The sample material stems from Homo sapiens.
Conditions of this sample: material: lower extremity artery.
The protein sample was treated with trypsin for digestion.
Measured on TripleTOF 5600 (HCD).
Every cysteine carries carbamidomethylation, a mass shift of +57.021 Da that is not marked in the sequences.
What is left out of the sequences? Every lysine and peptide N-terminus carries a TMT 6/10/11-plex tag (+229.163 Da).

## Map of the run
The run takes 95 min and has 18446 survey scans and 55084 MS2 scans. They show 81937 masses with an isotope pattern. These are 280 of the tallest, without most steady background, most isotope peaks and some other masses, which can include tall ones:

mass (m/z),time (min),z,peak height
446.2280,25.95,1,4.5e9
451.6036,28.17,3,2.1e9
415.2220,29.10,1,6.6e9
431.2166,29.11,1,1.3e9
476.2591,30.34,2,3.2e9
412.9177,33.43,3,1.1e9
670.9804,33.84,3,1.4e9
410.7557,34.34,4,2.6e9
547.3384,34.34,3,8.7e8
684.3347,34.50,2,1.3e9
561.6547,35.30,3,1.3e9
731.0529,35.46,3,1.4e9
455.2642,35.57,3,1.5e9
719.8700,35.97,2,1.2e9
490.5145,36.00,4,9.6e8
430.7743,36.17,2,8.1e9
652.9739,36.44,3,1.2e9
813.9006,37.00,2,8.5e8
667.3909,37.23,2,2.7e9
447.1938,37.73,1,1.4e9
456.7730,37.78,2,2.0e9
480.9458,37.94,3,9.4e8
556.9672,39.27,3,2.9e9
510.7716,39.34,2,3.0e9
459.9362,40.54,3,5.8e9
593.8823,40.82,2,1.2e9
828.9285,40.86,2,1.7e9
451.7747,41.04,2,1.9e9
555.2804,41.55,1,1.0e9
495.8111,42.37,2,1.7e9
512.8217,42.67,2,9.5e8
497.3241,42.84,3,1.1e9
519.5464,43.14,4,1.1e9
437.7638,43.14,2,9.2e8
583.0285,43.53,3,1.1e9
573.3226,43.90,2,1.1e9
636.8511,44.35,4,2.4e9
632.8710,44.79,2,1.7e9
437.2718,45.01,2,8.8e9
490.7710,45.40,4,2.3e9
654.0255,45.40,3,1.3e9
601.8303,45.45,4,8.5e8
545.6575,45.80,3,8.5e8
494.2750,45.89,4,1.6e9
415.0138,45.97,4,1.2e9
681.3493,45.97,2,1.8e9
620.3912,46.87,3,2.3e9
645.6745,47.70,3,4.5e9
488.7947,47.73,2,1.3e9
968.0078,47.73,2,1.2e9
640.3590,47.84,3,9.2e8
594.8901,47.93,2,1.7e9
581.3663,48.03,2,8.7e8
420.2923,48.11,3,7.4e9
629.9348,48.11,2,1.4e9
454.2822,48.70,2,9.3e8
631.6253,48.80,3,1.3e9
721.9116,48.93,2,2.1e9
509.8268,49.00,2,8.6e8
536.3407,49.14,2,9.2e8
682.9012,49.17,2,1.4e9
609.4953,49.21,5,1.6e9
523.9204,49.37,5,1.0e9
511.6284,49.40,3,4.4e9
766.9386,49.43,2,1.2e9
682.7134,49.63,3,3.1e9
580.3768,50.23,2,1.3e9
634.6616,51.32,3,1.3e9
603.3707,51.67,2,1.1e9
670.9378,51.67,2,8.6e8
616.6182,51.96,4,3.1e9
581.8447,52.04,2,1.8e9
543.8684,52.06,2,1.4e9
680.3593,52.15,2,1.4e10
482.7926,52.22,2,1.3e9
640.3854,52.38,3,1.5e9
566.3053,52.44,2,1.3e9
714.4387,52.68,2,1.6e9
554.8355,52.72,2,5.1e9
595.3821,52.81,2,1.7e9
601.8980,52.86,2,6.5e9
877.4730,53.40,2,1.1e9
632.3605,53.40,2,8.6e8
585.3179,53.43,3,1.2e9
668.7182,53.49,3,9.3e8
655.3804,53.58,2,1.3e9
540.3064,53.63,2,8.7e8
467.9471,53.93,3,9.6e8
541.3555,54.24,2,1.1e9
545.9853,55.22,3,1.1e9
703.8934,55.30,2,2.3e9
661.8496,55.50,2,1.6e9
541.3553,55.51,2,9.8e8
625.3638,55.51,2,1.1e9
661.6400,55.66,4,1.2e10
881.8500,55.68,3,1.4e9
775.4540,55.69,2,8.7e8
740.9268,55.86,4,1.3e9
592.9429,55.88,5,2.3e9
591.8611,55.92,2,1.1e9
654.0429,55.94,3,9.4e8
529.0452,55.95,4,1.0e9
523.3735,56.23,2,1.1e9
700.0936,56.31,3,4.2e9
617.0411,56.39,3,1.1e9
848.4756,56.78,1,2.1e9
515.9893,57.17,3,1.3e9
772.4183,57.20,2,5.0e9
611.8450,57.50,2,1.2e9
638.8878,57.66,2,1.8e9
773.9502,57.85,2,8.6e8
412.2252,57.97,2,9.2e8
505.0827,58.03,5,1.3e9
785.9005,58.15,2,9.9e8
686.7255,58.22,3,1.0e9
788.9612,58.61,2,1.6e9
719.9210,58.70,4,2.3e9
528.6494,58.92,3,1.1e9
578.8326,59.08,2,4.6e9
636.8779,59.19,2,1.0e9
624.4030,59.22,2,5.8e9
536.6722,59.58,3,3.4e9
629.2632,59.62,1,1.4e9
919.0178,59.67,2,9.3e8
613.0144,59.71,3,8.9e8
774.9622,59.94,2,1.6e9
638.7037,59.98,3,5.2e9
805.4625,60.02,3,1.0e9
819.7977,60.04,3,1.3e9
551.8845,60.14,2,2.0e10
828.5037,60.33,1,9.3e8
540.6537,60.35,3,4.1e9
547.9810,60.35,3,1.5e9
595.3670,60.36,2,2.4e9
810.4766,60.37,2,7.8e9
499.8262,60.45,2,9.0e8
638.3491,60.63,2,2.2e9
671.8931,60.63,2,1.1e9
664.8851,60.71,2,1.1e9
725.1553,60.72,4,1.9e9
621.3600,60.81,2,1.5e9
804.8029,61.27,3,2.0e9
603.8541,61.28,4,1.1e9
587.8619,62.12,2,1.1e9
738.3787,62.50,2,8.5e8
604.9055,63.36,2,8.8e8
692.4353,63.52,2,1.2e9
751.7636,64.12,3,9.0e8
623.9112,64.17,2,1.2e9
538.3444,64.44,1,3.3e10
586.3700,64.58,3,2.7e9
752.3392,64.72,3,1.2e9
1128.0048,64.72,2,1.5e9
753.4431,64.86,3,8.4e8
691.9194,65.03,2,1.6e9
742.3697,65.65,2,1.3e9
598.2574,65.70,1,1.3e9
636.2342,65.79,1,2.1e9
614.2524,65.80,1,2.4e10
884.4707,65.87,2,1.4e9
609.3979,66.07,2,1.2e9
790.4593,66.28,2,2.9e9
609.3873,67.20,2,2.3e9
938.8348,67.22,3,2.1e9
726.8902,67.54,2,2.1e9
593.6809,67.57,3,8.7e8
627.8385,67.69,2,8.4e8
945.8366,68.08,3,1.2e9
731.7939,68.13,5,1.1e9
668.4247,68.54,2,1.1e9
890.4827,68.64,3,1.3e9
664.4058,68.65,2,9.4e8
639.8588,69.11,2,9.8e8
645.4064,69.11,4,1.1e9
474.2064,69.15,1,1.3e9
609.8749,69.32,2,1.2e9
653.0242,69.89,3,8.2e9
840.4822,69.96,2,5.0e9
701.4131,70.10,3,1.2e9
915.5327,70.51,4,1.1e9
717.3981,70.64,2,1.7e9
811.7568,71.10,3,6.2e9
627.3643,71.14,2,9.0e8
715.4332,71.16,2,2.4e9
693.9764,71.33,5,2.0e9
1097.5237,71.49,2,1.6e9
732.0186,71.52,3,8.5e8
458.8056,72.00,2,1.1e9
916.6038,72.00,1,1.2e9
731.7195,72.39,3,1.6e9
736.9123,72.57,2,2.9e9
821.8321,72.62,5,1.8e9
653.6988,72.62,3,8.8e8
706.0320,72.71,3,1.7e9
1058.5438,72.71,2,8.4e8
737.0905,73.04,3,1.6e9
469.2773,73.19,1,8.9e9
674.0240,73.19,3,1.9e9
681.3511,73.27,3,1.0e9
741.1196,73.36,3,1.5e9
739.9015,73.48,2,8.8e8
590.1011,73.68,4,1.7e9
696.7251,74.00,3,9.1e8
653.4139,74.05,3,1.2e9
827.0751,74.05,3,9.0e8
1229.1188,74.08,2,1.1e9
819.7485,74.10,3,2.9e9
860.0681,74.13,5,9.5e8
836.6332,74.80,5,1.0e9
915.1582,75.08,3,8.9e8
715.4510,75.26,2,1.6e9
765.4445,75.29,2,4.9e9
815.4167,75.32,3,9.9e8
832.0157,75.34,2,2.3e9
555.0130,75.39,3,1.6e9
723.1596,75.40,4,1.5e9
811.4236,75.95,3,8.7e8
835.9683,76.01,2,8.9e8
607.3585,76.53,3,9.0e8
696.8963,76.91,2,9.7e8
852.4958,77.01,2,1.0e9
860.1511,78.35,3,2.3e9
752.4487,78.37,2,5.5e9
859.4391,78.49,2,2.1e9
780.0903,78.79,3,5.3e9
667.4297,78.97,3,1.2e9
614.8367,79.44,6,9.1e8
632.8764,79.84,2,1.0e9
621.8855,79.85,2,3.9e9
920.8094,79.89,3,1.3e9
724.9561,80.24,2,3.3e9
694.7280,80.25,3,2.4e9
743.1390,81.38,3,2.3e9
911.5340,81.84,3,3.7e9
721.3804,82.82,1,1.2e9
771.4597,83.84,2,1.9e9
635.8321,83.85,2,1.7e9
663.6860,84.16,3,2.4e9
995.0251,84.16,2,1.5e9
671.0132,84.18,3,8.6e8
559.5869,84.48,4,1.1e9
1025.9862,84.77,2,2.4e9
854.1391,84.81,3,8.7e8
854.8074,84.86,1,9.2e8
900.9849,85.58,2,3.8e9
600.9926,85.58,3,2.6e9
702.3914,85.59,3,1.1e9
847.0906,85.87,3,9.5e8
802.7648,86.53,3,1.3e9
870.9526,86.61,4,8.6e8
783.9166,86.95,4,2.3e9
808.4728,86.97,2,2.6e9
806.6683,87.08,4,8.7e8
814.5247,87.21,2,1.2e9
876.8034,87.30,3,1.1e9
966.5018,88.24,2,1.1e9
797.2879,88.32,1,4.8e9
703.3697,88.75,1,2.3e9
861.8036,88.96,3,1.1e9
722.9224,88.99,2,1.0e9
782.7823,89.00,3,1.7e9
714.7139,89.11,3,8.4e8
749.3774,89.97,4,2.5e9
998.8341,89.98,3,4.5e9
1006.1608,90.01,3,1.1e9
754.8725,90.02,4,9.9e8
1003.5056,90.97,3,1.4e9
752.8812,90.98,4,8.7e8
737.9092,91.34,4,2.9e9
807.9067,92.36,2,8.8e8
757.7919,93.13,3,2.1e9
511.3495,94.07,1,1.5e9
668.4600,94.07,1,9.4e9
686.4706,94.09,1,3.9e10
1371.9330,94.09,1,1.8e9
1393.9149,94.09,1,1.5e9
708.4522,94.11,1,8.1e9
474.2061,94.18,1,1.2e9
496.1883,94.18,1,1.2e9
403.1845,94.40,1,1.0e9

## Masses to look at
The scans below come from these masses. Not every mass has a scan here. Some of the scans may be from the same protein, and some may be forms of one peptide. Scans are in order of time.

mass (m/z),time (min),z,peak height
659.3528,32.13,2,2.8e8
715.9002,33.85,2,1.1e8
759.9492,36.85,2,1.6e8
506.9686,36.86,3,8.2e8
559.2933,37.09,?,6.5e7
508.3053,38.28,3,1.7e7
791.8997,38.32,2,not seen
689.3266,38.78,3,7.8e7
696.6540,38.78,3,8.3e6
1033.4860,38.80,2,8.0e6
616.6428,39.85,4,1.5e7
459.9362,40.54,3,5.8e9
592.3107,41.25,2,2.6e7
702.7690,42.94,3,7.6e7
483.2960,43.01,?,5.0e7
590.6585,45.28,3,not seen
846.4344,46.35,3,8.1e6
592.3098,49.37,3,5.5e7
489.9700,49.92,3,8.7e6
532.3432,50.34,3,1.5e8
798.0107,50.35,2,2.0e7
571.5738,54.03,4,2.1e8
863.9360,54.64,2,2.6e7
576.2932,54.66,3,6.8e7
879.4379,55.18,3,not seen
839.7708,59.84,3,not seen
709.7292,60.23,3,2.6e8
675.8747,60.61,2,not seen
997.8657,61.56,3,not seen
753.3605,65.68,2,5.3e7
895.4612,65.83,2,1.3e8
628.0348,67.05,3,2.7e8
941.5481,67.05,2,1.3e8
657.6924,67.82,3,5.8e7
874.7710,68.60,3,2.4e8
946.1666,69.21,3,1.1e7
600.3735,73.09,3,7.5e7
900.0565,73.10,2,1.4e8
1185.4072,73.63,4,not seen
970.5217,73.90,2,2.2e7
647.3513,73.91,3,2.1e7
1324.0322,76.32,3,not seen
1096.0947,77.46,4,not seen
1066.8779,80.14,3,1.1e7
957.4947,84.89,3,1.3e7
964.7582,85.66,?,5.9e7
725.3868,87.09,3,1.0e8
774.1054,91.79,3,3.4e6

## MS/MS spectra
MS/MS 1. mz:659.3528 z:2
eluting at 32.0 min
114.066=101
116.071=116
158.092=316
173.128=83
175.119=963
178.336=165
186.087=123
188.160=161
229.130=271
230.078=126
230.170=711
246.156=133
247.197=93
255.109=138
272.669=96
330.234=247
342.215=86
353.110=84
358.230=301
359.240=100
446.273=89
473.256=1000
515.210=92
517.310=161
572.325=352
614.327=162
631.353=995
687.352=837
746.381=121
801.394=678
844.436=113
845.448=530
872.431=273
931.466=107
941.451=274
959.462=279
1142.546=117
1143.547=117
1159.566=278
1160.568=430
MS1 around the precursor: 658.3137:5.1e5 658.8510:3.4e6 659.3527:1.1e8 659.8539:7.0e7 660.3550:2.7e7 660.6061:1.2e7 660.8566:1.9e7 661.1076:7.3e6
Possible peptides:
- QDVDNASLAR, high
Protein: Vimentin (VIM, P08670)
Explained peaks:
158.092,y1-NH3+
175.119,y1+
186.087,NA internal
229.130,y2-NH3+
230.078,DN internal
230.170,intact tag
246.156,y2+
330.234,a1+
342.215,y3-NH3+
358.230,b1+
359.240,y3+
446.273,y4+
473.256,b2+
517.310,y5+
572.325,b3+
614.327,y6-NH3+
631.353,y6+
687.352,b4+
746.381,y7+
801.394,b5+
844.436,a6+
845.448,y8+
872.431,b6+
931.466,a7+
941.451,b7-H2O+
959.462,b7+

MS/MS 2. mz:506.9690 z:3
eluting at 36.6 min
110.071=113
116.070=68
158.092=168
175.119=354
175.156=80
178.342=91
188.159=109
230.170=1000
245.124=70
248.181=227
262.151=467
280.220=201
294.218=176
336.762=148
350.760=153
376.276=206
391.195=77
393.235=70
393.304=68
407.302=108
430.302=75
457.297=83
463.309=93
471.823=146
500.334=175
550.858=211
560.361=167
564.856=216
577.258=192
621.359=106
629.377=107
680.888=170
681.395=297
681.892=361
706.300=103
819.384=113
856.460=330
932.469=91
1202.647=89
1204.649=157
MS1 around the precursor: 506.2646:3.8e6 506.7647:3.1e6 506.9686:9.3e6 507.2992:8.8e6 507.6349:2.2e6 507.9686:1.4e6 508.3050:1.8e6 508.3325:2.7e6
Possible peptides:
- KLLEGEESR, high
Protein: Vimentin (VIM, P08670) (or a close relative)
Explained peaks:
158.092,y1-NH3+
175.119,y1+
230.170,intact tag
245.124,y2-NH3+
262.151,y2+
294.218,b1++
350.760,b2++
391.195,y3+
407.302,b3++
463.309,b4-NH3++
471.823,b4++
500.334,b5++
564.856,b6++
577.258,y5+
629.377,b7++
706.300,y6+
819.384,y7+
932.469,y8+

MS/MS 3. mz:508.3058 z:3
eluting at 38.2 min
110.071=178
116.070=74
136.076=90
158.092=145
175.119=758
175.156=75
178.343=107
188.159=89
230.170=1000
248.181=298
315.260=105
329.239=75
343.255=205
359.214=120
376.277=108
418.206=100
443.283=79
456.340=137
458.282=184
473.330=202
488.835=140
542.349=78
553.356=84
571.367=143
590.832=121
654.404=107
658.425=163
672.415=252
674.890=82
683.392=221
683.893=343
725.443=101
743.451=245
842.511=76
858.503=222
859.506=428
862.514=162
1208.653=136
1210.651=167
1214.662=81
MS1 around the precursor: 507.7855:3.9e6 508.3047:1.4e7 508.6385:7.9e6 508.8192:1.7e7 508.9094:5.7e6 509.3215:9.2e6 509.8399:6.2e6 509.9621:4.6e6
Possible peptides:
- IIYKENER, high
Protein: Complement factor H (CFH, P08603)
Explained peaks:
136.076,imm(Y)
158.092,y1-NH3+
175.119,y1+
230.170,intact tag
315.260,a1+
343.255,b1+
418.206,y3+
456.340,b2+
488.835,b4++
553.356,b5++
590.832,y7++
Likely also present: EVITAVR, charge 2, m/z 508.82; its peaks: b2+ 458.282, b3+ 571.367, y6+ 658.425, b4+ 672.415, b5+ 743.451

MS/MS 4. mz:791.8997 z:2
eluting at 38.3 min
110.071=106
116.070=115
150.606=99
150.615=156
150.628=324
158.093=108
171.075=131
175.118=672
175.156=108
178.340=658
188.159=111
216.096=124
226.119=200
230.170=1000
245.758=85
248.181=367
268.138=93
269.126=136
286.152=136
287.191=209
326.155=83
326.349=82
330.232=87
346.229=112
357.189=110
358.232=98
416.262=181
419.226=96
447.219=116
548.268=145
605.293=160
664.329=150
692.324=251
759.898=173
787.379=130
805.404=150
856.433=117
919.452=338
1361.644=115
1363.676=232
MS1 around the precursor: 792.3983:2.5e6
Possible peptides:
- GCTGSLNM[+15.9949]TLQR, high
Protein: PDZ and LIM domain protein 5 (PDLIM5, Q96HC4)
Explained peaks:
158.093,y1-NH3+
175.118,y1+
230.170,intact tag
286.152,y2-NH3+
287.191,b1+
416.262,y3+
419.226,a2+
447.219,b2+
548.268,b3+
605.293,b4+
664.329,a5+
692.324,b5+
759.898,precursor-CH4SO++
805.404,b6+
919.452,b7+

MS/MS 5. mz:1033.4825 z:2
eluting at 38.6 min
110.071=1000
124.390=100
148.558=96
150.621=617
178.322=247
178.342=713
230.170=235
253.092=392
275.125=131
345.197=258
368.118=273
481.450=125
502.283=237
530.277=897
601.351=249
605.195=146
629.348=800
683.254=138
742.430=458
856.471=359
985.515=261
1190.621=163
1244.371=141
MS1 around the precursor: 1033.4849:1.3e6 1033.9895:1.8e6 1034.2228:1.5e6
Possible peptides:
- DGQVINETSQHHDDLE, fairly high
Protein: Vimentin (VIM, P08670)
Explained peaks:
110.071,imm(H)
230.170,intact tag
253.092,HD internal
275.125,HH internal
345.197,b1+
368.118,HDD internal
502.283,a3+
530.277,b3+
601.351,a4+
629.348,b4+
742.430,b5+
856.471,b6+
985.515,b7+

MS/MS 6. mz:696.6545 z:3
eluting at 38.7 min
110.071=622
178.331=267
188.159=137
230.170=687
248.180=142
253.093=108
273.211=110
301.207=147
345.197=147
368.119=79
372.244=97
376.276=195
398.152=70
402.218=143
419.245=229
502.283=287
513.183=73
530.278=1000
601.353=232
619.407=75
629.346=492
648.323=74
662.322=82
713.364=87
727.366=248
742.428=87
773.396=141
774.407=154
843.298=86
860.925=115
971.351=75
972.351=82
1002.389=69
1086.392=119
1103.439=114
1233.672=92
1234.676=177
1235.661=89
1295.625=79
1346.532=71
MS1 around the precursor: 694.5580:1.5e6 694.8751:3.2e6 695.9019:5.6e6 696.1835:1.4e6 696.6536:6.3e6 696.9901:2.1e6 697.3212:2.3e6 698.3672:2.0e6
Relative to scan 5, the neutral mass is about 21.99 Da heavier. The peaks in common include scan 5's b1+, b3+, b4+ and b5+.
Possible peptides:
- DGQVINETSQHHDDLE + a sodium ion in place of a proton (+21.982 Da) (site open), fairly high
Protein: Vimentin (VIM, P08670)
Explained peaks:
110.071,imm(H)
230.170,intact tag
253.093,HD internal
345.197,b1+
368.119,HDD internal
398.152,y3+
402.218,b2+
502.283,a3+
513.183,y4+
530.278,b3+
601.353,a4+
629.346,b4+
742.428,b5+
1002.389,y8+
1103.439,y9+
1346.532,y11+

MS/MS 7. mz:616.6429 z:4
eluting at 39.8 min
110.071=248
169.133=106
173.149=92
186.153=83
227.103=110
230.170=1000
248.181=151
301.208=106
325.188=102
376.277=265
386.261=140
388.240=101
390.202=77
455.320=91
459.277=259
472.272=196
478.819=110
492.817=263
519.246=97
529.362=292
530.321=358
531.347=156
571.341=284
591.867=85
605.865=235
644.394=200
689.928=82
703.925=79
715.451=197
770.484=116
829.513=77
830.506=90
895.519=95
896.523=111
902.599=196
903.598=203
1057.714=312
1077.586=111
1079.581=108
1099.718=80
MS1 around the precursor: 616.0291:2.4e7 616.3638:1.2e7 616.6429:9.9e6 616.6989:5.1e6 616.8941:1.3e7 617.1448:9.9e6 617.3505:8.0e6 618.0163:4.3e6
Possible peptides:
- ASAAPKPEPVPVQKK, high
Protein: a variant or close relative of PDZ and LIM domain protein 5 (PDLIM5, Q96HC4)
Explained peaks:
230.170,intact tag
301.208,b1+
325.188,PVQ internal
376.277,y1+
388.240,b2+
459.277,b3+
492.817,b6++
529.362,y5++
605.865,b8++
703.925,b10++
1057.714,y5+

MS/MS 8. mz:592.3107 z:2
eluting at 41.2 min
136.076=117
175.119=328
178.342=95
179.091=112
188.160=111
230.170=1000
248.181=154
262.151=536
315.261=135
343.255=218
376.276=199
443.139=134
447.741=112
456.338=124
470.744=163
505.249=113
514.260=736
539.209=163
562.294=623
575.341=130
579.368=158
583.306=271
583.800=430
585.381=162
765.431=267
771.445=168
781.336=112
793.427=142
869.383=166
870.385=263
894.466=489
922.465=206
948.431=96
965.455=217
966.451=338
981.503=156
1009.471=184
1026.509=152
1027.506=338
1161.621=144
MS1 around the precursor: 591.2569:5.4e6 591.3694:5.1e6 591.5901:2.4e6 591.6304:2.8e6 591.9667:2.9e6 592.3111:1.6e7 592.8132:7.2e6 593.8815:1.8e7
Possible peptides:
- LLEGEESR, carrying a sodium ion in place of a proton (+21.982 Da) at an undetermined site, fairly high
Protein: Vimentin (VIM, P08670) (or a close relative)
Explained peaks:
175.119,y1+
230.170,intact tag
262.151,y2+
315.261,a1+
343.255,b1+
456.338,b2+
583.306,precursor-H2O++
583.800,precursor-NH3++
585.381,b3+
771.445,b5+
922.465,b6+

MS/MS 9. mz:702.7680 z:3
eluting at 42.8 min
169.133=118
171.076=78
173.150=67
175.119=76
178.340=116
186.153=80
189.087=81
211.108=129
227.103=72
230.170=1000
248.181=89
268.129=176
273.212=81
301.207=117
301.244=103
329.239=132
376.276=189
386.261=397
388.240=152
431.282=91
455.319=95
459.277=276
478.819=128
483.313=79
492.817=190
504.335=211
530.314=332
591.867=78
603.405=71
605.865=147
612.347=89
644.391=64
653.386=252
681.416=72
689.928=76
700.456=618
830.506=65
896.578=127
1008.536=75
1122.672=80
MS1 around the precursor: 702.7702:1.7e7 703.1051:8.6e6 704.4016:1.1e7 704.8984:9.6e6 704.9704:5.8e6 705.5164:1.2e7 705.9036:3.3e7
Compared with scan 7, the neutral mass is about 357.26 Da lighter. Shared peaks include that scan's b1+, b2+, b3+, b6++, b8++ and y1+. Moved by the same mass: that scan's y5+ to 700.456 (y4+ here).
Possible peptides:
- ASAAPKPEPVPVQK, high
Protein: PDZ and LIM domain protein 5 (PDLIM5, Q96HC4)
Explained peaks:
227.103,PE internal
230.170,intact tag
273.212,a1+
301.207,b1+
376.276,y1+
388.240,b2+
431.282,a3+
455.319,PK internal
459.277,b3+
492.817,b6++
504.335,y2+
530.314,b4+
603.405,y3+
605.865,b8++
681.416,PKPE internal
700.456,y4+
896.578,y6+
1122.672,y8+

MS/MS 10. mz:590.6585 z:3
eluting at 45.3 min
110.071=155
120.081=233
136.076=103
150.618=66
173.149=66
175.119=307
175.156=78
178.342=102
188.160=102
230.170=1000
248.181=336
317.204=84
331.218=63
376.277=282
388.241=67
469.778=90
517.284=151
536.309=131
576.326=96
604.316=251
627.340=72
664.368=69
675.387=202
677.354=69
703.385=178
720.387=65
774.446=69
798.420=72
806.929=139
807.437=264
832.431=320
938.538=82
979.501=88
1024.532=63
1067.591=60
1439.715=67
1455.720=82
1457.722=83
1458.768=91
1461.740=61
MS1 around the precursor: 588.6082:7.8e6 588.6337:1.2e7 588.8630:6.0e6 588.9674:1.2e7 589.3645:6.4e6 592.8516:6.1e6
Possible peptides:
- TGESVEFVCKR, high
Protein: Complement factor H (CFH, P08603)
Explained peaks:
120.081,imm(F)
175.119,y1+
230.170,intact tag
331.218,b1+
388.241,b2+
469.778,y5++
517.284,b3+
604.316,b4+
627.340,y8++
675.387,y3-NH3+
703.385,b5+
720.387,y10++
774.446,y4-NH3+
798.420,b10++
832.431,b6+
938.538,y5+
979.501,b7+
1067.591,y6+

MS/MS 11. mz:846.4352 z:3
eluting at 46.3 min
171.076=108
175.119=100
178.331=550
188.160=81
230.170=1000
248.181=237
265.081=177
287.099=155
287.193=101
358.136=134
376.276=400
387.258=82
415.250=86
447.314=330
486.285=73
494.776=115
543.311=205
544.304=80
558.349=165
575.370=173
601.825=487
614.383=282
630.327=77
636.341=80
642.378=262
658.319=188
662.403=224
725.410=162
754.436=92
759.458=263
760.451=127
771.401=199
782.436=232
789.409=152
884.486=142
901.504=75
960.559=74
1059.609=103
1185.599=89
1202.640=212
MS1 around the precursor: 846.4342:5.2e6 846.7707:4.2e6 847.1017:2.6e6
Possible peptides:
- CREILSVDCSTNNPSQAK, high
Protein: Clusterin (CLU, P10909)
Explained peaks:
230.170,intact tag
376.276,y1+
447.314,y2+
494.776,b6++
544.304,b7++
558.349,y3-NH3+
575.370,y3+
601.825,b8++
658.319,b3-NH3+
662.403,y4+
759.458,y5+
771.401,b4-NH3+
884.486,b5-NH3+
901.504,b5+
1185.599,b8-NH3+
1202.640,b8+

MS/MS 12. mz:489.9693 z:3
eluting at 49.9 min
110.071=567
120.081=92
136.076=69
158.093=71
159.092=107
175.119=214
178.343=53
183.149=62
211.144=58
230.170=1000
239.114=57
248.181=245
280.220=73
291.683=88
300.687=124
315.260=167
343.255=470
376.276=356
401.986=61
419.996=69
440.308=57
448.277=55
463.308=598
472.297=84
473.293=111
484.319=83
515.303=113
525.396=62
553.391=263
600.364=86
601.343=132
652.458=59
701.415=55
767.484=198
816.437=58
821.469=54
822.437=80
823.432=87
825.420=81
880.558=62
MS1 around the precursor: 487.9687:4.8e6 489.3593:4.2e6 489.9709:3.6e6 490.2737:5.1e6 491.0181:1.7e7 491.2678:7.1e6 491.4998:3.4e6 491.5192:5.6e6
Possible peptides:
- LPLVDTHSK, high
Protein: Vimentin (VIM, P08670)
Explained peaks:
110.071,imm(H)
183.149,PL-CO internal
211.144,PL internal
230.170,intact tag
239.114,TH internal
291.683,y3-H2O++
300.687,y3++
315.260,a1+
343.255,b1+
376.276,y1+
440.308,b2+
463.308,y2+
525.396,a3+
553.391,b3+
600.364,y3+
652.458,b4+
701.415,y4+
767.484,b5+
816.437,y5+

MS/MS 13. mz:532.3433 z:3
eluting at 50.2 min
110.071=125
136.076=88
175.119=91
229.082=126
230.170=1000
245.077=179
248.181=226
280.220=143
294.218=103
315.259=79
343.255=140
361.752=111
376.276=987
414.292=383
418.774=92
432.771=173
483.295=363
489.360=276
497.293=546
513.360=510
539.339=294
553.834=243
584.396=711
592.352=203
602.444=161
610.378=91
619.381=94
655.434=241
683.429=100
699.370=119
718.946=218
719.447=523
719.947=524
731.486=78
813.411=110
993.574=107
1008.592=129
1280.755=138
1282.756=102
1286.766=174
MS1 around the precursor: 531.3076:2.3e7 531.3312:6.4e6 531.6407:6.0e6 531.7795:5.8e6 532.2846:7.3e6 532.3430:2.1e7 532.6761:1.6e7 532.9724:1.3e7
Possible peptides:
- KYNELLK, high
Protein: Clusterin (CLU, P10909)
Explained peaks:
136.076,imm(Y)
230.170,intact tag
294.218,b1++
376.276,y1+
432.771,b3++
489.360,y2+
497.293,b4++
553.834,b5++
602.444,y3+
610.378,b6++
731.486,y4+
993.574,b4+
1008.592,y6+

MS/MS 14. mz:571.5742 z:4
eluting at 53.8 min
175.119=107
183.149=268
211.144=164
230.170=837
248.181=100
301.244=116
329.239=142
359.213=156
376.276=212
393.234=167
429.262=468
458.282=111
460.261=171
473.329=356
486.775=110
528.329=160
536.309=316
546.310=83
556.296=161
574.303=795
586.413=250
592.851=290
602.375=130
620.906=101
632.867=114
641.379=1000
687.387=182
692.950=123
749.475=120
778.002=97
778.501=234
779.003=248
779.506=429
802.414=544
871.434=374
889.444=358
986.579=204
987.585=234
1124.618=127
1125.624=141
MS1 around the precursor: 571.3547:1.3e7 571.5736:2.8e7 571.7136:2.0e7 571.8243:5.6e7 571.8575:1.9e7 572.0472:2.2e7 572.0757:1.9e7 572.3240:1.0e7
Possible peptides:
- ETNLDSLPLVDTHSKR, high
Protein: Vimentin (VIM, P08670)
Explained peaks:
175.119,y1+
183.149,LP-CO internal
211.144,LP internal
230.170,intact tag
359.213,b1+
429.262,y5++
460.261,b2+
486.775,y6++
536.309,y7++
546.310,a3+
556.296,b3-H2O+
574.303,b3+
592.851,y8++
632.867,y9-NH3++
641.379,y9++
687.387,b4+
802.414,b5+
871.434,b6-H2O+
889.444,b6+

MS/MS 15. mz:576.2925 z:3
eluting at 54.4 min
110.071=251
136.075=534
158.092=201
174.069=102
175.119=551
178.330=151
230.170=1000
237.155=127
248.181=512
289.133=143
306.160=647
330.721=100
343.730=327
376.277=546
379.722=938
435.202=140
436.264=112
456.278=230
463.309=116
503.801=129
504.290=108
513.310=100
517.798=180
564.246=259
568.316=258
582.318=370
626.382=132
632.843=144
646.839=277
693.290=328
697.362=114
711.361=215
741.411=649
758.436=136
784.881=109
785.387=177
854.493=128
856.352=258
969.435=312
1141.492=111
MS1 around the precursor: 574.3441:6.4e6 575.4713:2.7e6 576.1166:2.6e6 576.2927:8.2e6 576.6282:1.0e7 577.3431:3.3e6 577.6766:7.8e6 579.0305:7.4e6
Possible peptides:
- SRLGDLYEEEMR, high
Protein: Vimentin (VIM, P08670)
Explained peaks:
136.075,imm(Y)
158.092,y1-NH3+
175.119,y1+
230.170,intact tag
237.155,b2++
289.133,y2-NH3+
306.160,y2+
379.722,b5++
435.202,y3+
436.264,b6++
456.278,b2-NH3+
517.798,b7++
564.246,y4+
582.318,b8++
626.382,b4-NH3+
646.839,b9++
693.290,y5+
711.361,b10++
741.411,b5-NH3+
758.436,b5+
854.493,b6-NH3+
856.352,y6+
969.435,y7+
1141.492,y9+

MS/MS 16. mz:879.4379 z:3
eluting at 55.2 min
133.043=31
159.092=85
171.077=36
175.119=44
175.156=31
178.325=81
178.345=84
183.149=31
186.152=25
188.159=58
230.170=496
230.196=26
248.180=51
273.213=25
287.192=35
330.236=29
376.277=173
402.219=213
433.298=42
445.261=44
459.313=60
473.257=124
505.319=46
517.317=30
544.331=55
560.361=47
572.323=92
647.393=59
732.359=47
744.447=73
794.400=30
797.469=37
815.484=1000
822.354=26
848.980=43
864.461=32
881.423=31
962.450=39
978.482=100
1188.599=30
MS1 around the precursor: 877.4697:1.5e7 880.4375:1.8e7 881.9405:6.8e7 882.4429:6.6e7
Possible peptides:
- GDAVCTESGWRPLPSCEEK, high
Protein: Complement factor H (CFH, P08603)
Explained peaks:
133.043,imm(C(cam))
159.092,imm(W)
230.170,intact tag
287.192,b1+
376.277,y1+
402.219,b2+
445.261,a3+
473.257,b3+
505.319,y2+
544.331,a4+
572.323,b4+
732.359,b5+
794.400,y4+
881.423,y5+
962.450,b7+
978.482,y6+
1188.599,y8+

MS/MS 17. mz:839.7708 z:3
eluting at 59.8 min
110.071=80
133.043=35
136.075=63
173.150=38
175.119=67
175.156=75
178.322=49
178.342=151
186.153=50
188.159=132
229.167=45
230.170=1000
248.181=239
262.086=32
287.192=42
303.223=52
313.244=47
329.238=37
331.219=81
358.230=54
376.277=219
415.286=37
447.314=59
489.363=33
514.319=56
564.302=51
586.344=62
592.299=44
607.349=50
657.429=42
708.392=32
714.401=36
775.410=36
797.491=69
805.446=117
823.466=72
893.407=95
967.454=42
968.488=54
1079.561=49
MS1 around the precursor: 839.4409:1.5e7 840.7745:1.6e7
Possible peptides:
- TTCWDGKLEYPTCAK, fairly high
Protein: Complement factor H (CFH, P08603) (or a close relative)
Explained peaks:
133.043,imm(C(cam))
136.075,imm(Y)
230.170,intact tag
303.223,a1+
331.219,b1+
376.277,y1+
447.314,y2+
564.302,a3+
592.299,b3+
607.349,y3+
708.392,y4+
775.410,b9++
805.446,y5+
893.407,b5+

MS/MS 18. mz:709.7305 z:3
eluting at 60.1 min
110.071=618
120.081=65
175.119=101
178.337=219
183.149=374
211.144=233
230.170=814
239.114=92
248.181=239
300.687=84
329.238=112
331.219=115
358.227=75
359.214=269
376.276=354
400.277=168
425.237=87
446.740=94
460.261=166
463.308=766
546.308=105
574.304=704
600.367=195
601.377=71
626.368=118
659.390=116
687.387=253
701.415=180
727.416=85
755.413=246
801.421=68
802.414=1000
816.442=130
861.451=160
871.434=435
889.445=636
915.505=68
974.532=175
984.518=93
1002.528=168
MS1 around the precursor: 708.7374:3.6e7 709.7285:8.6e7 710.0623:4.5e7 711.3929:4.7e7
Against scan 14, this peptide measures about 156.10 Da lighter. Recurring here: scan 14's b1+, b2+, b3+, b4+, b5+ and b6+.
Possible peptides:
- ETNLDSLPLVDTHSK, high
Protein: Vimentin (VIM, P08670)
Explained peaks:
110.071,imm(H)
183.149,LP-CO internal
211.144,LP internal
230.170,intact tag
239.114,TH internal
300.687,y3++
331.219,a1+
359.214,b1+
376.276,y1+
425.237,PLVD internal
460.261,b2+
463.308,y2+
546.308,a3+
574.304,b3+
600.367,y3+
659.390,a4+
687.387,b4+
701.415,y4+
802.414,b5+
816.442,y5+
861.451,a6+
871.434,b6-H2O+
889.445,b6+
915.505,y6+
974.532,a7+
984.518,b7-H2O+
1002.528,b7+

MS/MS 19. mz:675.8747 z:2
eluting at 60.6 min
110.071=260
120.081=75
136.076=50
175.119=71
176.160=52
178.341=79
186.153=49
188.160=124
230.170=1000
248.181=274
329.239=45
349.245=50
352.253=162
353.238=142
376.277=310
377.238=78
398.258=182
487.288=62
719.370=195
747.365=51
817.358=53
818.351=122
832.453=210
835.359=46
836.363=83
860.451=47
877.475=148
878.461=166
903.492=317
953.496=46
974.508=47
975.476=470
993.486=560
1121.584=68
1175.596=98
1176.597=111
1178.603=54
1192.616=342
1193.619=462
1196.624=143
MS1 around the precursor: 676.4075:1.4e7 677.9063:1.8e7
Possible peptides: no peptide assigned

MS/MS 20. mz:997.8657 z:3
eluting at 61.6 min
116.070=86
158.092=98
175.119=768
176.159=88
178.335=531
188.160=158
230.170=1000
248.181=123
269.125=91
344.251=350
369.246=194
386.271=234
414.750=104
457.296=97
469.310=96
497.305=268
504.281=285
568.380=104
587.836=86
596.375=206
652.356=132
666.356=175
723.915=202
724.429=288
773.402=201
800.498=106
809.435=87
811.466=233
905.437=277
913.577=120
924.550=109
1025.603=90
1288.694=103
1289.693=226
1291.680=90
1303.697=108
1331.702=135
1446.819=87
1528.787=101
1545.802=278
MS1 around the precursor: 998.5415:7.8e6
Possible peptides:
- RQVQSLTCEVDALKGTNESLER, fairly high
Protein: Vimentin (VIM, P08670)
Explained peaks:
158.092,y1-NH3+
175.119,y1+
230.170,intact tag
386.271,b1+
414.750,b5++
497.305,b2-NH3+
504.281,y4+
596.375,b3-NH3+
666.356,b9++
723.915,y11++
724.429,b4-NH3+
773.402,b11++
811.466,b5-NH3+
905.437,y8+
924.550,b6-NH3+
1025.603,b7-NH3+
1331.702,b9+
1446.819,y11+
1545.802,b11+

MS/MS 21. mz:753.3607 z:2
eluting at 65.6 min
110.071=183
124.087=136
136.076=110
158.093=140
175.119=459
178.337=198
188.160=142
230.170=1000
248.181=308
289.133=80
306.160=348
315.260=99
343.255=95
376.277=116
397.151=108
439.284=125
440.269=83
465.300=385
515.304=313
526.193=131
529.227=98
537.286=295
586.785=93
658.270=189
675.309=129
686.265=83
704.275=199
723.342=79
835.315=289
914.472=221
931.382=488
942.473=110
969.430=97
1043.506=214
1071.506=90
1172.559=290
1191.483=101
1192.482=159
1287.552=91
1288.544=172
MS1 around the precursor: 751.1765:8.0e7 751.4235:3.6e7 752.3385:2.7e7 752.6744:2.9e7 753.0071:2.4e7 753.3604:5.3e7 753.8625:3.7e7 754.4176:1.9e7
Possible peptides:
- LGDLYEEEMR with a sodium ion in place of a proton (+21.982 Da); the site is not settled, fairly high
Protein: Vimentin (VIM, P08670)
Explained peaks:
136.076,imm(Y)
158.093,y1-NH3+
175.119,y1+
230.170,intact tag
289.133,y2-NH3+
306.160,y2+
315.260,a1+
343.255,b1+
515.304,b3+
942.473,b6+

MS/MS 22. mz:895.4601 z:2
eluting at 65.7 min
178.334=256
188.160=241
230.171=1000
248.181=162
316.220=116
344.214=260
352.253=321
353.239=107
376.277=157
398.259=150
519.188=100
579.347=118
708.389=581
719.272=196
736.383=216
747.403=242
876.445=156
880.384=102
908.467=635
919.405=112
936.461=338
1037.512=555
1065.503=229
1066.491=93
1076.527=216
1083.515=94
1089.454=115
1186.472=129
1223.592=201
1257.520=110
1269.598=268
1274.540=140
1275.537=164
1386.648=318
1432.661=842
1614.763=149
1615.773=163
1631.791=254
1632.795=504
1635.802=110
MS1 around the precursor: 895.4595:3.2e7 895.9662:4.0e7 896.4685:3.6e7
Possible peptides:
- NLQEAEEWYK with a sodium ion in place of a proton (+21.982 Da) (unlocalised), fairly high
Protein: Vimentin (VIM, P08670) (or a close relative)
Explained peaks:
230.171,intact tag
316.220,a1+
344.214,b1+
376.277,y1+
708.389,y3-NH3+
876.445,y4+
1037.512,a7+
1065.503,b7+
1076.527,y6+

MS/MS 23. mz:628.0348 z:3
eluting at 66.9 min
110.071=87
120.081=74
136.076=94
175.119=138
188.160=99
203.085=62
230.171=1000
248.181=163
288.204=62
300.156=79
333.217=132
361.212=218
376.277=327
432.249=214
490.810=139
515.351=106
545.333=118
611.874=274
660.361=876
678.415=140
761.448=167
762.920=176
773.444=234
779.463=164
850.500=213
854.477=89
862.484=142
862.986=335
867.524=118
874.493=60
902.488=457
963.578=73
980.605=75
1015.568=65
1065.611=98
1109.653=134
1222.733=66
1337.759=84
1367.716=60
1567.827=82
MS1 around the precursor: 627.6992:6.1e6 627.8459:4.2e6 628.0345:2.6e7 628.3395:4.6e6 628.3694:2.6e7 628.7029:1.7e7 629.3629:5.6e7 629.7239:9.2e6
Possible peptides:
- MALDIEIATYRK, high
Protein: Vimentin (VIM, P08670) (or a close relative)
Explained peaks:
136.076,imm(Y)
230.171,intact tag
300.156,ALD internal
333.217,a1+
361.212,b1+
376.277,y1+
432.249,b2+
490.810,y6++
515.351,y2-NH3+
545.333,b3+
611.874,y8++
660.361,b4+
678.415,y3-NH3+
761.448,y11++
773.444,b5+
779.463,y4-NH3+
850.500,y5-NH3+
867.524,y5+
874.493,a6+
902.488,b6+
963.578,y6-NH3+
980.605,y6+
1015.568,b7+
1109.653,y7+
1222.733,y8+
1337.759,y9+

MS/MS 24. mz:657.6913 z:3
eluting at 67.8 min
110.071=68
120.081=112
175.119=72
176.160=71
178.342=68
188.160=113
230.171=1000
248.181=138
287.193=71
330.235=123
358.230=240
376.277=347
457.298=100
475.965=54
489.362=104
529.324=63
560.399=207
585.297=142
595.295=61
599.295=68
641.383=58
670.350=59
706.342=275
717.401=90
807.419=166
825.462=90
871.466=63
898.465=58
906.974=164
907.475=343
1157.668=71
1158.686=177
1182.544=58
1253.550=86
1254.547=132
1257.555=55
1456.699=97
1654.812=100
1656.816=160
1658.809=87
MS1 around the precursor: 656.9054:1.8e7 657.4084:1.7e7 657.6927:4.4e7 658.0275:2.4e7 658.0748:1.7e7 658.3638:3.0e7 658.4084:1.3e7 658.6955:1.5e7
Possible peptides:
- QVQSLTCEVDALK and a sodium ion in place of a proton (+21.982 Da), position not fixed by the fragments, low
Protein: Vimentin (VIM, P08670), if the peptide is right
Explained peaks:
230.171,intact tag
330.235,a1+
358.230,b1+
376.277,y1+
457.298,b2+
489.362,y2+
560.399,y3+
807.419,y12++

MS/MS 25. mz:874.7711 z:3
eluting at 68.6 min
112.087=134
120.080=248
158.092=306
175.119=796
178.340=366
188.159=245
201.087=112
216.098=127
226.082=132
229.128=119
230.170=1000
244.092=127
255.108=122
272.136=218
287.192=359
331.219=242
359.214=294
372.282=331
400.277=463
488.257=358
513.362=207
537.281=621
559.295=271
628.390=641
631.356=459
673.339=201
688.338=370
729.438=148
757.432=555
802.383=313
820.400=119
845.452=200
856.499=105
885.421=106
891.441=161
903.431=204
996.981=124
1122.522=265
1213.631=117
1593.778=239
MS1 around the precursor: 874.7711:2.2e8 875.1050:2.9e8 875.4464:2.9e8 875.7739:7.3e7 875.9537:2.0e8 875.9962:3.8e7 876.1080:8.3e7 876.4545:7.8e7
Relative to scan 1, the neutral mass is about 1304.60 Da heavier. The peaks in common include that scan's y1+, y6+ and y8+.
Possible peptides:
- EEAENTLQSFRQDVDNASLAR, fairly high
Protein: Vimentin (VIM, P08670)
Explained peaks:
112.087,imm(R-NH3)
120.080,imm(F)
158.092,y1-NH3+
175.119,y1+
229.128,y2-NH3+
230.170,intact tag
331.219,a1+
359.214,b1+
488.257,b2+
559.295,b3+
631.356,y6+
688.338,b4+
802.383,b5+
845.452,y8+
885.421,b6-H2O+
903.431,b6+

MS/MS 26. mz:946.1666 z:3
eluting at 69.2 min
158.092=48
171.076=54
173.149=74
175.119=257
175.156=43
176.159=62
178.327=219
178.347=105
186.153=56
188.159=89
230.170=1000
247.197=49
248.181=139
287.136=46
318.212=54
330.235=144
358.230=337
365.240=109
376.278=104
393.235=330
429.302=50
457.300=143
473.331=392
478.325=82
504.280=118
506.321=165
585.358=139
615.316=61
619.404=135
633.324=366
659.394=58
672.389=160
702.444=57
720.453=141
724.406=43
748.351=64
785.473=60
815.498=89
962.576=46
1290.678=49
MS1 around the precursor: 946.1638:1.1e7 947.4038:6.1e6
Possible peptides:
- QVQSLTCEVDALKGTN[+0.9840]ESLER, high
Protein: Vimentin (VIM, P08670)
Explained peaks:
158.092,y1-NH3+
175.119,y1+
230.170,intact tag
287.136,y2-NH3+
330.235,a1+
358.230,b1+
429.302,a2+
457.300,b2+
504.280,y4+
585.358,b3+
615.316,y5-H2O+
633.324,y5+
672.389,b4+
724.406,y11++
748.351,y6+
785.473,b5+

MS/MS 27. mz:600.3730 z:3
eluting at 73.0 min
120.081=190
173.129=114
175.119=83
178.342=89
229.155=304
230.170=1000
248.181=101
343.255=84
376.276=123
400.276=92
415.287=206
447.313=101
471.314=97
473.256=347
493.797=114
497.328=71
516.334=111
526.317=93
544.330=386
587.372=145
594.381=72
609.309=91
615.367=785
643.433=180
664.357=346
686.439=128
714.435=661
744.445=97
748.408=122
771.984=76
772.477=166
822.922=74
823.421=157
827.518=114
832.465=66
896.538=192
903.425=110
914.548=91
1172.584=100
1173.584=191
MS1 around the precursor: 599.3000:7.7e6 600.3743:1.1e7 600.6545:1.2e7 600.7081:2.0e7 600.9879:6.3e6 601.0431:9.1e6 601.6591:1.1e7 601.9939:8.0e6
Possible peptides:
- LGGSAVISLEGKPL, high
Protein: Cofilin-1 (CFL1, P23528)
Explained peaks:
229.155,y2+
230.170,intact tag
343.255,b1+
400.276,b2+
415.287,GK internal
516.334,a4+
526.317,b4-H2O+
544.330,b4+
587.372,a5+
615.367,b5+
643.433,y4+
686.439,a6+
714.435,b6+
772.477,y5+
827.518,b7+
896.538,b8-H2O+
914.548,b8+

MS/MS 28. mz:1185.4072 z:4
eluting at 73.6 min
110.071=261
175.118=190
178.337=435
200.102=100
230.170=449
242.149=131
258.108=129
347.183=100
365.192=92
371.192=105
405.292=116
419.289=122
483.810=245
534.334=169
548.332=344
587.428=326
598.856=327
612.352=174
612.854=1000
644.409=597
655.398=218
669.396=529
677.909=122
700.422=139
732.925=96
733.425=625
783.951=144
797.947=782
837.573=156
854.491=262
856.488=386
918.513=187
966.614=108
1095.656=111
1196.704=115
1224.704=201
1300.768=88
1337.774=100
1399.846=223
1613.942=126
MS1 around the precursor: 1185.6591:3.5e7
Possible peptides:
- KLHEEEIQELQAQIQEQHVQIDVDVSKPDLTAALR, fairly high
Protein: Vimentin (VIM, P08670)
Explained peaks:
110.071,imm(H)
175.118,y1+
200.102,QA internal
230.170,intact tag
242.149,IQ internal
258.108,QE internal
365.192,QHV internal
371.192,EIQ internal
419.289,b3++
483.810,b4++
548.332,b5++
587.428,b1+
612.854,b6++
644.409,y6+
669.396,b7++
700.422,y11++
733.425,b8++
797.947,b9++
837.573,b3+
854.491,b10++
856.488,y8+
918.513,b11++
966.614,b4+
1095.656,b5+
1196.704,a6+
1224.704,b6+
1300.768,y10+
1337.774,b7+
1399.846,y11+
1613.942,y13+

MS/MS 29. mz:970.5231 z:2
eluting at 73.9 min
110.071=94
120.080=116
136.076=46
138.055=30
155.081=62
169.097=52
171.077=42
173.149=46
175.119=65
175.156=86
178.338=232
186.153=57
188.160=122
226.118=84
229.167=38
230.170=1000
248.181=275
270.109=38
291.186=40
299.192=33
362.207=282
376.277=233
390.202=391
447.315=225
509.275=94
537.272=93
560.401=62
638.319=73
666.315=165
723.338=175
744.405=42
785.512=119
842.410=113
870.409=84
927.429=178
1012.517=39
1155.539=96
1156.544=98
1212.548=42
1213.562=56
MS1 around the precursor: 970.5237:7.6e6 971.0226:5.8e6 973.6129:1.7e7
Possible peptides:
- CFEGFGIDGPAIAK, high
Protein: Complement factor H (CFH, P08603)
Explained peaks:
120.080,imm(F)
155.081,GP internal
169.097,PA internal
226.118,GPA internal
230.170,intact tag
270.109,DGP internal
362.207,a1+
376.277,y1+
390.202,b1+
447.315,y2+
509.275,a2+
537.272,b2+
560.401,y3+
638.319,a3+
666.315,b3+
723.338,b4+
785.512,y6+
842.410,a5+
870.409,b5+
927.429,b6+
1155.539,b8+
1156.544,b8+ iso1

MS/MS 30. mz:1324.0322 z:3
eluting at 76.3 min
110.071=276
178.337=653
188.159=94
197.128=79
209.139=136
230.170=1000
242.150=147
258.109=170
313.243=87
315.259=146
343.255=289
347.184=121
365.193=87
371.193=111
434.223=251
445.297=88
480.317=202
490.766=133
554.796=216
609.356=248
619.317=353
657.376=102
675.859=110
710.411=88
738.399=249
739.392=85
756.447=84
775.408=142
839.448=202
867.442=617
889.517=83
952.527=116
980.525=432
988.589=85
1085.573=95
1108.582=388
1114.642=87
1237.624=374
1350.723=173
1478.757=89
Possible peptides:
- LHEEEIQELQAQIQEQHVQIDVDVSKPDLT, fairly high
Protein: Vimentin (VIM, P08670)
Explained peaks:
110.071,imm(H)
230.170,intact tag
242.150,IQ internal
258.109,QE internal
315.259,a1+
343.255,b1+
365.193,QHV internal
371.193,EIQ internal
434.223,b5++
445.297,SK internal
480.317,b2+
490.766,b6++
554.796,b7++
609.356,b3+
619.317,b8++
657.376,SKPD internal
675.859,b9++
738.399,b4+
775.408,b11++
839.448,a5+
867.442,b5+
889.517,y6+
952.527,a6+
980.525,b6+
988.589,y7+
1108.582,b7+
1237.624,b8+
1350.723,b9+
1478.757,b10+

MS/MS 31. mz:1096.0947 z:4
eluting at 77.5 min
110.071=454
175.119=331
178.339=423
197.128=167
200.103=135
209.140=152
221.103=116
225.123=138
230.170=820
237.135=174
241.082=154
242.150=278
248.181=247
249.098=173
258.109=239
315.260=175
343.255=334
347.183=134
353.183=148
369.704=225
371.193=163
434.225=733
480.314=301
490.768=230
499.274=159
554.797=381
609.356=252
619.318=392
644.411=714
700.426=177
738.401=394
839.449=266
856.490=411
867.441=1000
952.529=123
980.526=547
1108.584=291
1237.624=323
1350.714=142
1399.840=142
Against scan 28, the neutral mass is about 357.25 Da lighter. The peaks in common include scan 28's y1+, y6+, y8+, y11+ and y11++. Shifted by that mass, divided by the ion's charge: that scan's b3+ to 480.314 (b2+ here), b4+ to 609.356 (b3+ here), b5+ to 738.401 (b4+ here), b5++ to 369.704 (b4++ here), b6+ to 867.441 (b5+ here).
Possible peptides:
- LHEEEIQELQAQIQEQHVQIDVDVSKPDLTAALR, fairly high
Protein: Vimentin (VIM, P08670)
Explained peaks:
110.071,imm(H)
175.119,y1+
200.103,QA internal
209.140,HV-CO internal
230.170,intact tag
237.135,HV internal
242.150,IQ internal
258.109,QE internal
315.260,a1+
343.255,b1+
353.183,EIQ-H2O internal
369.704,b4++
371.193,EIQ internal
434.225,b5++
480.314,b2+
490.768,b6++
554.797,b7++
609.356,b3+
619.318,b8++
644.411,y6+
700.426,y11++
738.401,b4+
839.449,a5+
856.490,y8+
867.441,b5+
952.529,a6+
980.526,b6+
1108.584,b7+
1237.624,b8+
1350.714,b9+
1399.840,y11+

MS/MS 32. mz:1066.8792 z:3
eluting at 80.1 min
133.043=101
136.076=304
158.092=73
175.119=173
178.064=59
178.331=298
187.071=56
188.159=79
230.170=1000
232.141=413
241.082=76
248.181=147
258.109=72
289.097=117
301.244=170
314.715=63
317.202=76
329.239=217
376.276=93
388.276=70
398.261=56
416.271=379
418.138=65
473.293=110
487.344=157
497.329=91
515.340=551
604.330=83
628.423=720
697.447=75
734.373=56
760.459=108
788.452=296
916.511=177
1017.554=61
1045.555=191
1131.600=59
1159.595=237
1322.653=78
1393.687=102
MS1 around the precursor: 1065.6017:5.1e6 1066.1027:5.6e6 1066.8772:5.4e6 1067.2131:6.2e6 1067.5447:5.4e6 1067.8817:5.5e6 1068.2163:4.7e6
Possible peptides:
- VSVLCQENYLIQEGEEITCKDGR, high
Protein: Complement factor H (CFH, P08603)
Explained peaks:
133.043,imm(C(cam))
136.076,imm(Y)
158.092,y1-NH3+
175.119,y1+
187.071,EG internal
230.170,intact tag
232.141,y2+
258.109,QE internal
289.097,CQ internal
301.244,a1+
329.239,b1+
388.276,a2+
398.261,b2-H2O+
416.271,b2+
418.138,CQE internal
473.293,KD internal
487.344,a3+
497.329,b3-H2O+
515.340,b3+
628.423,b4+
734.373,TCKD internal
760.459,a5+
788.452,b5+
916.511,b6+
1017.554,a7+
1045.555,b7+
1131.600,a8+
1159.595,b8+
1322.653,b9+
1393.687,y10+

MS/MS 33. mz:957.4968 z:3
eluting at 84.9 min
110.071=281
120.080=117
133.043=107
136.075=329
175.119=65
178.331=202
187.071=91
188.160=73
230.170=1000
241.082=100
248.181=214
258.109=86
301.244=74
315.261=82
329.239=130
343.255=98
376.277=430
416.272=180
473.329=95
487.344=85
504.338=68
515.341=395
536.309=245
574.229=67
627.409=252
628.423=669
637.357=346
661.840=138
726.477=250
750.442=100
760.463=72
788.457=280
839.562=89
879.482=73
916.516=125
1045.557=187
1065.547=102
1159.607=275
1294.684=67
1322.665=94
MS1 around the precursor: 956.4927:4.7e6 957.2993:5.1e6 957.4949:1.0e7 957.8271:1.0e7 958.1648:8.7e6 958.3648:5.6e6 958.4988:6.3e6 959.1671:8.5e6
Compared with scan 32, the neutral mass is about 328.15 Da lighter. The peaks in common include scan 32's b2+, b3+, b4+, b5+, b6+, b7+, b8+ and b9+. Moved by the same mass: that scan's y10+ to 1065.547 (y7+ here).
Possible peptides:
- VSVLCQENYLIQEGEEITCK, high
Protein: Complement factor H (CFH, P08603)
Explained peaks:
133.043,imm(C(cam))
136.075,imm(Y)
187.071,EG internal
230.170,intact tag
258.109,QE internal
301.244,a1+
329.239,b1+
376.277,y1+
416.272,b2+
487.344,a3+
515.341,b3+
536.309,y2+
628.423,b4+
637.357,y3+
750.442,y4+
760.463,a5+
788.457,b5+
879.482,y5+
916.516,b6+
1045.557,b7+
1065.547,y7+
1159.607,b8+
1322.665,b9+

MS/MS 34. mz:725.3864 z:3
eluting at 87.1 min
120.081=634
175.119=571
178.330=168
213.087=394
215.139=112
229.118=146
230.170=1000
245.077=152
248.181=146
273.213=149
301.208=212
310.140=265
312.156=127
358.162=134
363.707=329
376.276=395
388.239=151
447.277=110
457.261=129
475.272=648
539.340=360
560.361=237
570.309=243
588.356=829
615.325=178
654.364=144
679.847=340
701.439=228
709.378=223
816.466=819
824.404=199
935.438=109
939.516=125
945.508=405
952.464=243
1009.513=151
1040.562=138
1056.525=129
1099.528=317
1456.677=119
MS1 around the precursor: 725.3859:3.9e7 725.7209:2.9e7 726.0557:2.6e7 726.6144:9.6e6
Possible peptides:
- ASSIIDELFQDRFFTR, high
Protein: Clusterin (CLU, P10909)
Explained peaks:
120.081,imm(F)
175.119,y1+
229.118,ID internal
230.170,intact tag
245.077,DE internal
273.213,a1+
301.208,b1+
358.162,IDE internal
363.707,y5++
388.239,b2+
447.277,a3+
457.261,b3-H2O+
475.272,b3+
560.361,a4+
570.309,y4+
588.356,b4+
615.325,y9++
679.847,y10++
701.439,b5+
709.378,y5-NH3+
816.466,b6+
824.404,y6-NH3+
945.508,b7+
952.464,y7-NH3+
1099.528,y8-NH3+
1456.677,y11-NH3+

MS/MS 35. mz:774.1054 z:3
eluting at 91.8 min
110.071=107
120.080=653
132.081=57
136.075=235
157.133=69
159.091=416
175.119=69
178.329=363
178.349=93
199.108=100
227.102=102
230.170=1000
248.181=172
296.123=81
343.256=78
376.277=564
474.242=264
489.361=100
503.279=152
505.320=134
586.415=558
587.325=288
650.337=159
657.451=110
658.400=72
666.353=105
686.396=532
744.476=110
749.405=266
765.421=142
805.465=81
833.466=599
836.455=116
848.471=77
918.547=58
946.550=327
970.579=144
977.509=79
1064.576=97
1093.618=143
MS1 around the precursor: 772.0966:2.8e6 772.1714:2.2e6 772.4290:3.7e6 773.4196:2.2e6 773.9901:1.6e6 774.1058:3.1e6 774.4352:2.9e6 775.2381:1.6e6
Possible peptides:
- EDLVFIFWAPESAPLK, high
Protein: Cofilin-1 (CFL1, P23528) (or a close relative)
Explained peaks:
120.080,imm(F)
159.091,imm(W)
199.108,PE-CO internal
227.102,PE internal
230.170,intact tag
376.277,y1+
474.242,b2+
489.361,y2+
586.415,y3+
587.325,b3+
657.451,y4+
658.400,a4+
686.396,b4+
805.465,a5+
833.466,b5+
918.547,a6+
946.550,b6+
970.579,y7+
1093.618,b7+

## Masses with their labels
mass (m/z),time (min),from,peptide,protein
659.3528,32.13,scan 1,QDVDNASLAR,VIM
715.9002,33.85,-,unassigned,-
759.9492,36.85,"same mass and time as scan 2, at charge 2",KLLEGEESR,VIM (or a close relative)
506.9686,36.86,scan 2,KLLEGEESR,VIM (or a close relative)
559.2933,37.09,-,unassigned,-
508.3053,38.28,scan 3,IIYKENER,CFH
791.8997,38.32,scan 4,GCTGSLNM[+15.9949]TLQR,PDLIM5
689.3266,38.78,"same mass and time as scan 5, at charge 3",DGQVINETSQHHDDLE,VIM
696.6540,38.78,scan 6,"DGQVINETSQHHDDLE, carrying a sodium ion in place of a proton (+21.982 Da) at an undetermined site",VIM
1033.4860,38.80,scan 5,DGQVINETSQHHDDLE,VIM
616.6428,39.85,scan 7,ASAAPKPEPVPVQKK,a variant or close relative of PDLIM5
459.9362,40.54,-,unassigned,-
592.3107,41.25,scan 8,"LLEGEESR, carrying a sodium ion in place of a proton (+21.982 Da) at an undetermined site",VIM (or a close relative)
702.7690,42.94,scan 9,ASAAPKPEPVPVQK,PDLIM5
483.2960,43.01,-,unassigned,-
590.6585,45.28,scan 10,TGESVEFVCKR,CFH
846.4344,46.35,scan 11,CREILSVDCSTNNPSQAK,CLU
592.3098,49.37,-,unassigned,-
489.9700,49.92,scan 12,LPLVDTHSK,VIM
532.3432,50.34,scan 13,KYNELLK,CLU
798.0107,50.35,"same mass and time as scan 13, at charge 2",KYNELLK,CLU
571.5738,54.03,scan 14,ETNLDSLPLVDTHSKR,VIM
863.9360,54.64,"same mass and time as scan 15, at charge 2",SRLGDLYEEEMR,VIM
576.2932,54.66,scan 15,SRLGDLYEEEMR,VIM
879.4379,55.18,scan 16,GDAVCTESGWRPLPSCEEK,CFH
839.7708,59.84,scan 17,TTCWDGKLEYPTCAK,CFH (or a close relative)
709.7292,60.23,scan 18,ETNLDSLPLVDTHSK,VIM
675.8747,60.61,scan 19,unassigned,-
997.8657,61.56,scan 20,RQVQSLTCEVDALKGTNESLER,VIM
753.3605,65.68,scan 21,LGDLYEEEMR with a sodium ion in place of a proton (+21.982 Da); the site is not settled,VIM
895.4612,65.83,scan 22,"NLQEAEEWYK and a sodium ion in place of a proton (+21.982 Da), position not fixed by the fragments",VIM (or a close relative)
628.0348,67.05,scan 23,MALDIEIATYRK,VIM (or a close relative)
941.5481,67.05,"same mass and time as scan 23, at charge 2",MALDIEIATYRK,VIM (or a close relative)
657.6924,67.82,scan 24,"QVQSLTCEVDALK, carrying a sodium ion in place of a proton (+21.982 Da) at an undetermined site (only a guess)","VIM, if the peptide is right"
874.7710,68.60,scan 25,EEAENTLQSFRQDVDNASLAR,VIM
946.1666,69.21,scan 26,QVQSLTCEVDALKGTN[+0.9840]ESLER,VIM
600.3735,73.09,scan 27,LGGSAVISLEGKPL,CFL1
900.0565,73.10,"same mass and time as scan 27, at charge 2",LGGSAVISLEGKPL,CFL1
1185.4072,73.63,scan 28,KLHEEEIQELQAQIQEQHVQIDVDVSKPDLTAALR,VIM
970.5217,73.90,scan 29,CFEGFGIDGPAIAK,CFH
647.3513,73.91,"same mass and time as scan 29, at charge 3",CFEGFGIDGPAIAK,CFH
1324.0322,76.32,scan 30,LHEEEIQELQAQIQEQHVQIDVDVSKPDLT,VIM
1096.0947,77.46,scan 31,LHEEEIQELQAQIQEQHVQIDVDVSKPDLTAALR,VIM
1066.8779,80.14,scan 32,VSVLCQENYLIQEGEEITCKDGR,CFH
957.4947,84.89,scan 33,VSVLCQENYLIQEGEEITCK,CFH
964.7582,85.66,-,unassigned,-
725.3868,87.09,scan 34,ASSIIDELFQDRFFTR,CLU
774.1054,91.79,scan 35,EDLVFIFWAPESAPLK,CFL1 (or a close relative)

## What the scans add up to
- Scans 1, 2, 5, 6, 8, 12, 14, 15, 18, 20, 21, 22, 23, 25, 26, 28, 30 and 31: 17 peptides of Vimentin (VIM, P08670). These scans cover residues 144-155, 197-217, 236-270, 283-292, 321-342, 391-410, 425-440 and 451-466 of its 466 residues. 4 of the peptides could also come from a close relative. Scan 24 may belong here too.
- Scans 3, 10, 16, 17, 29, 32 and 33: 7 peptides of Complement factor H (CFH, P08603). These scans cover residues 225-232, 247-265, 835-857, 959-972, 1193-1203 and 1216-1230 of its 1231 residues. 1 of the peptides could also come from a close relative.
- Scans 4, 7 and 9: 3 peptides of PDZ and LIM domain protein 5 (PDLIM5, Q96HC4) or of its close relatives.
- Scans 11, 13 and 34: 3 peptides of Clusterin (CLU, P10909). These scans cover residues 183-198, 305-322 and 340-346 of its 449 residues.
- Scans 27 and 35: 2 peptides of Cofilin-1 (CFL1, P23528). These scans cover residues 97-112 and 153-166 of its 166 residues. 1 of the peptides could also come from a close relative.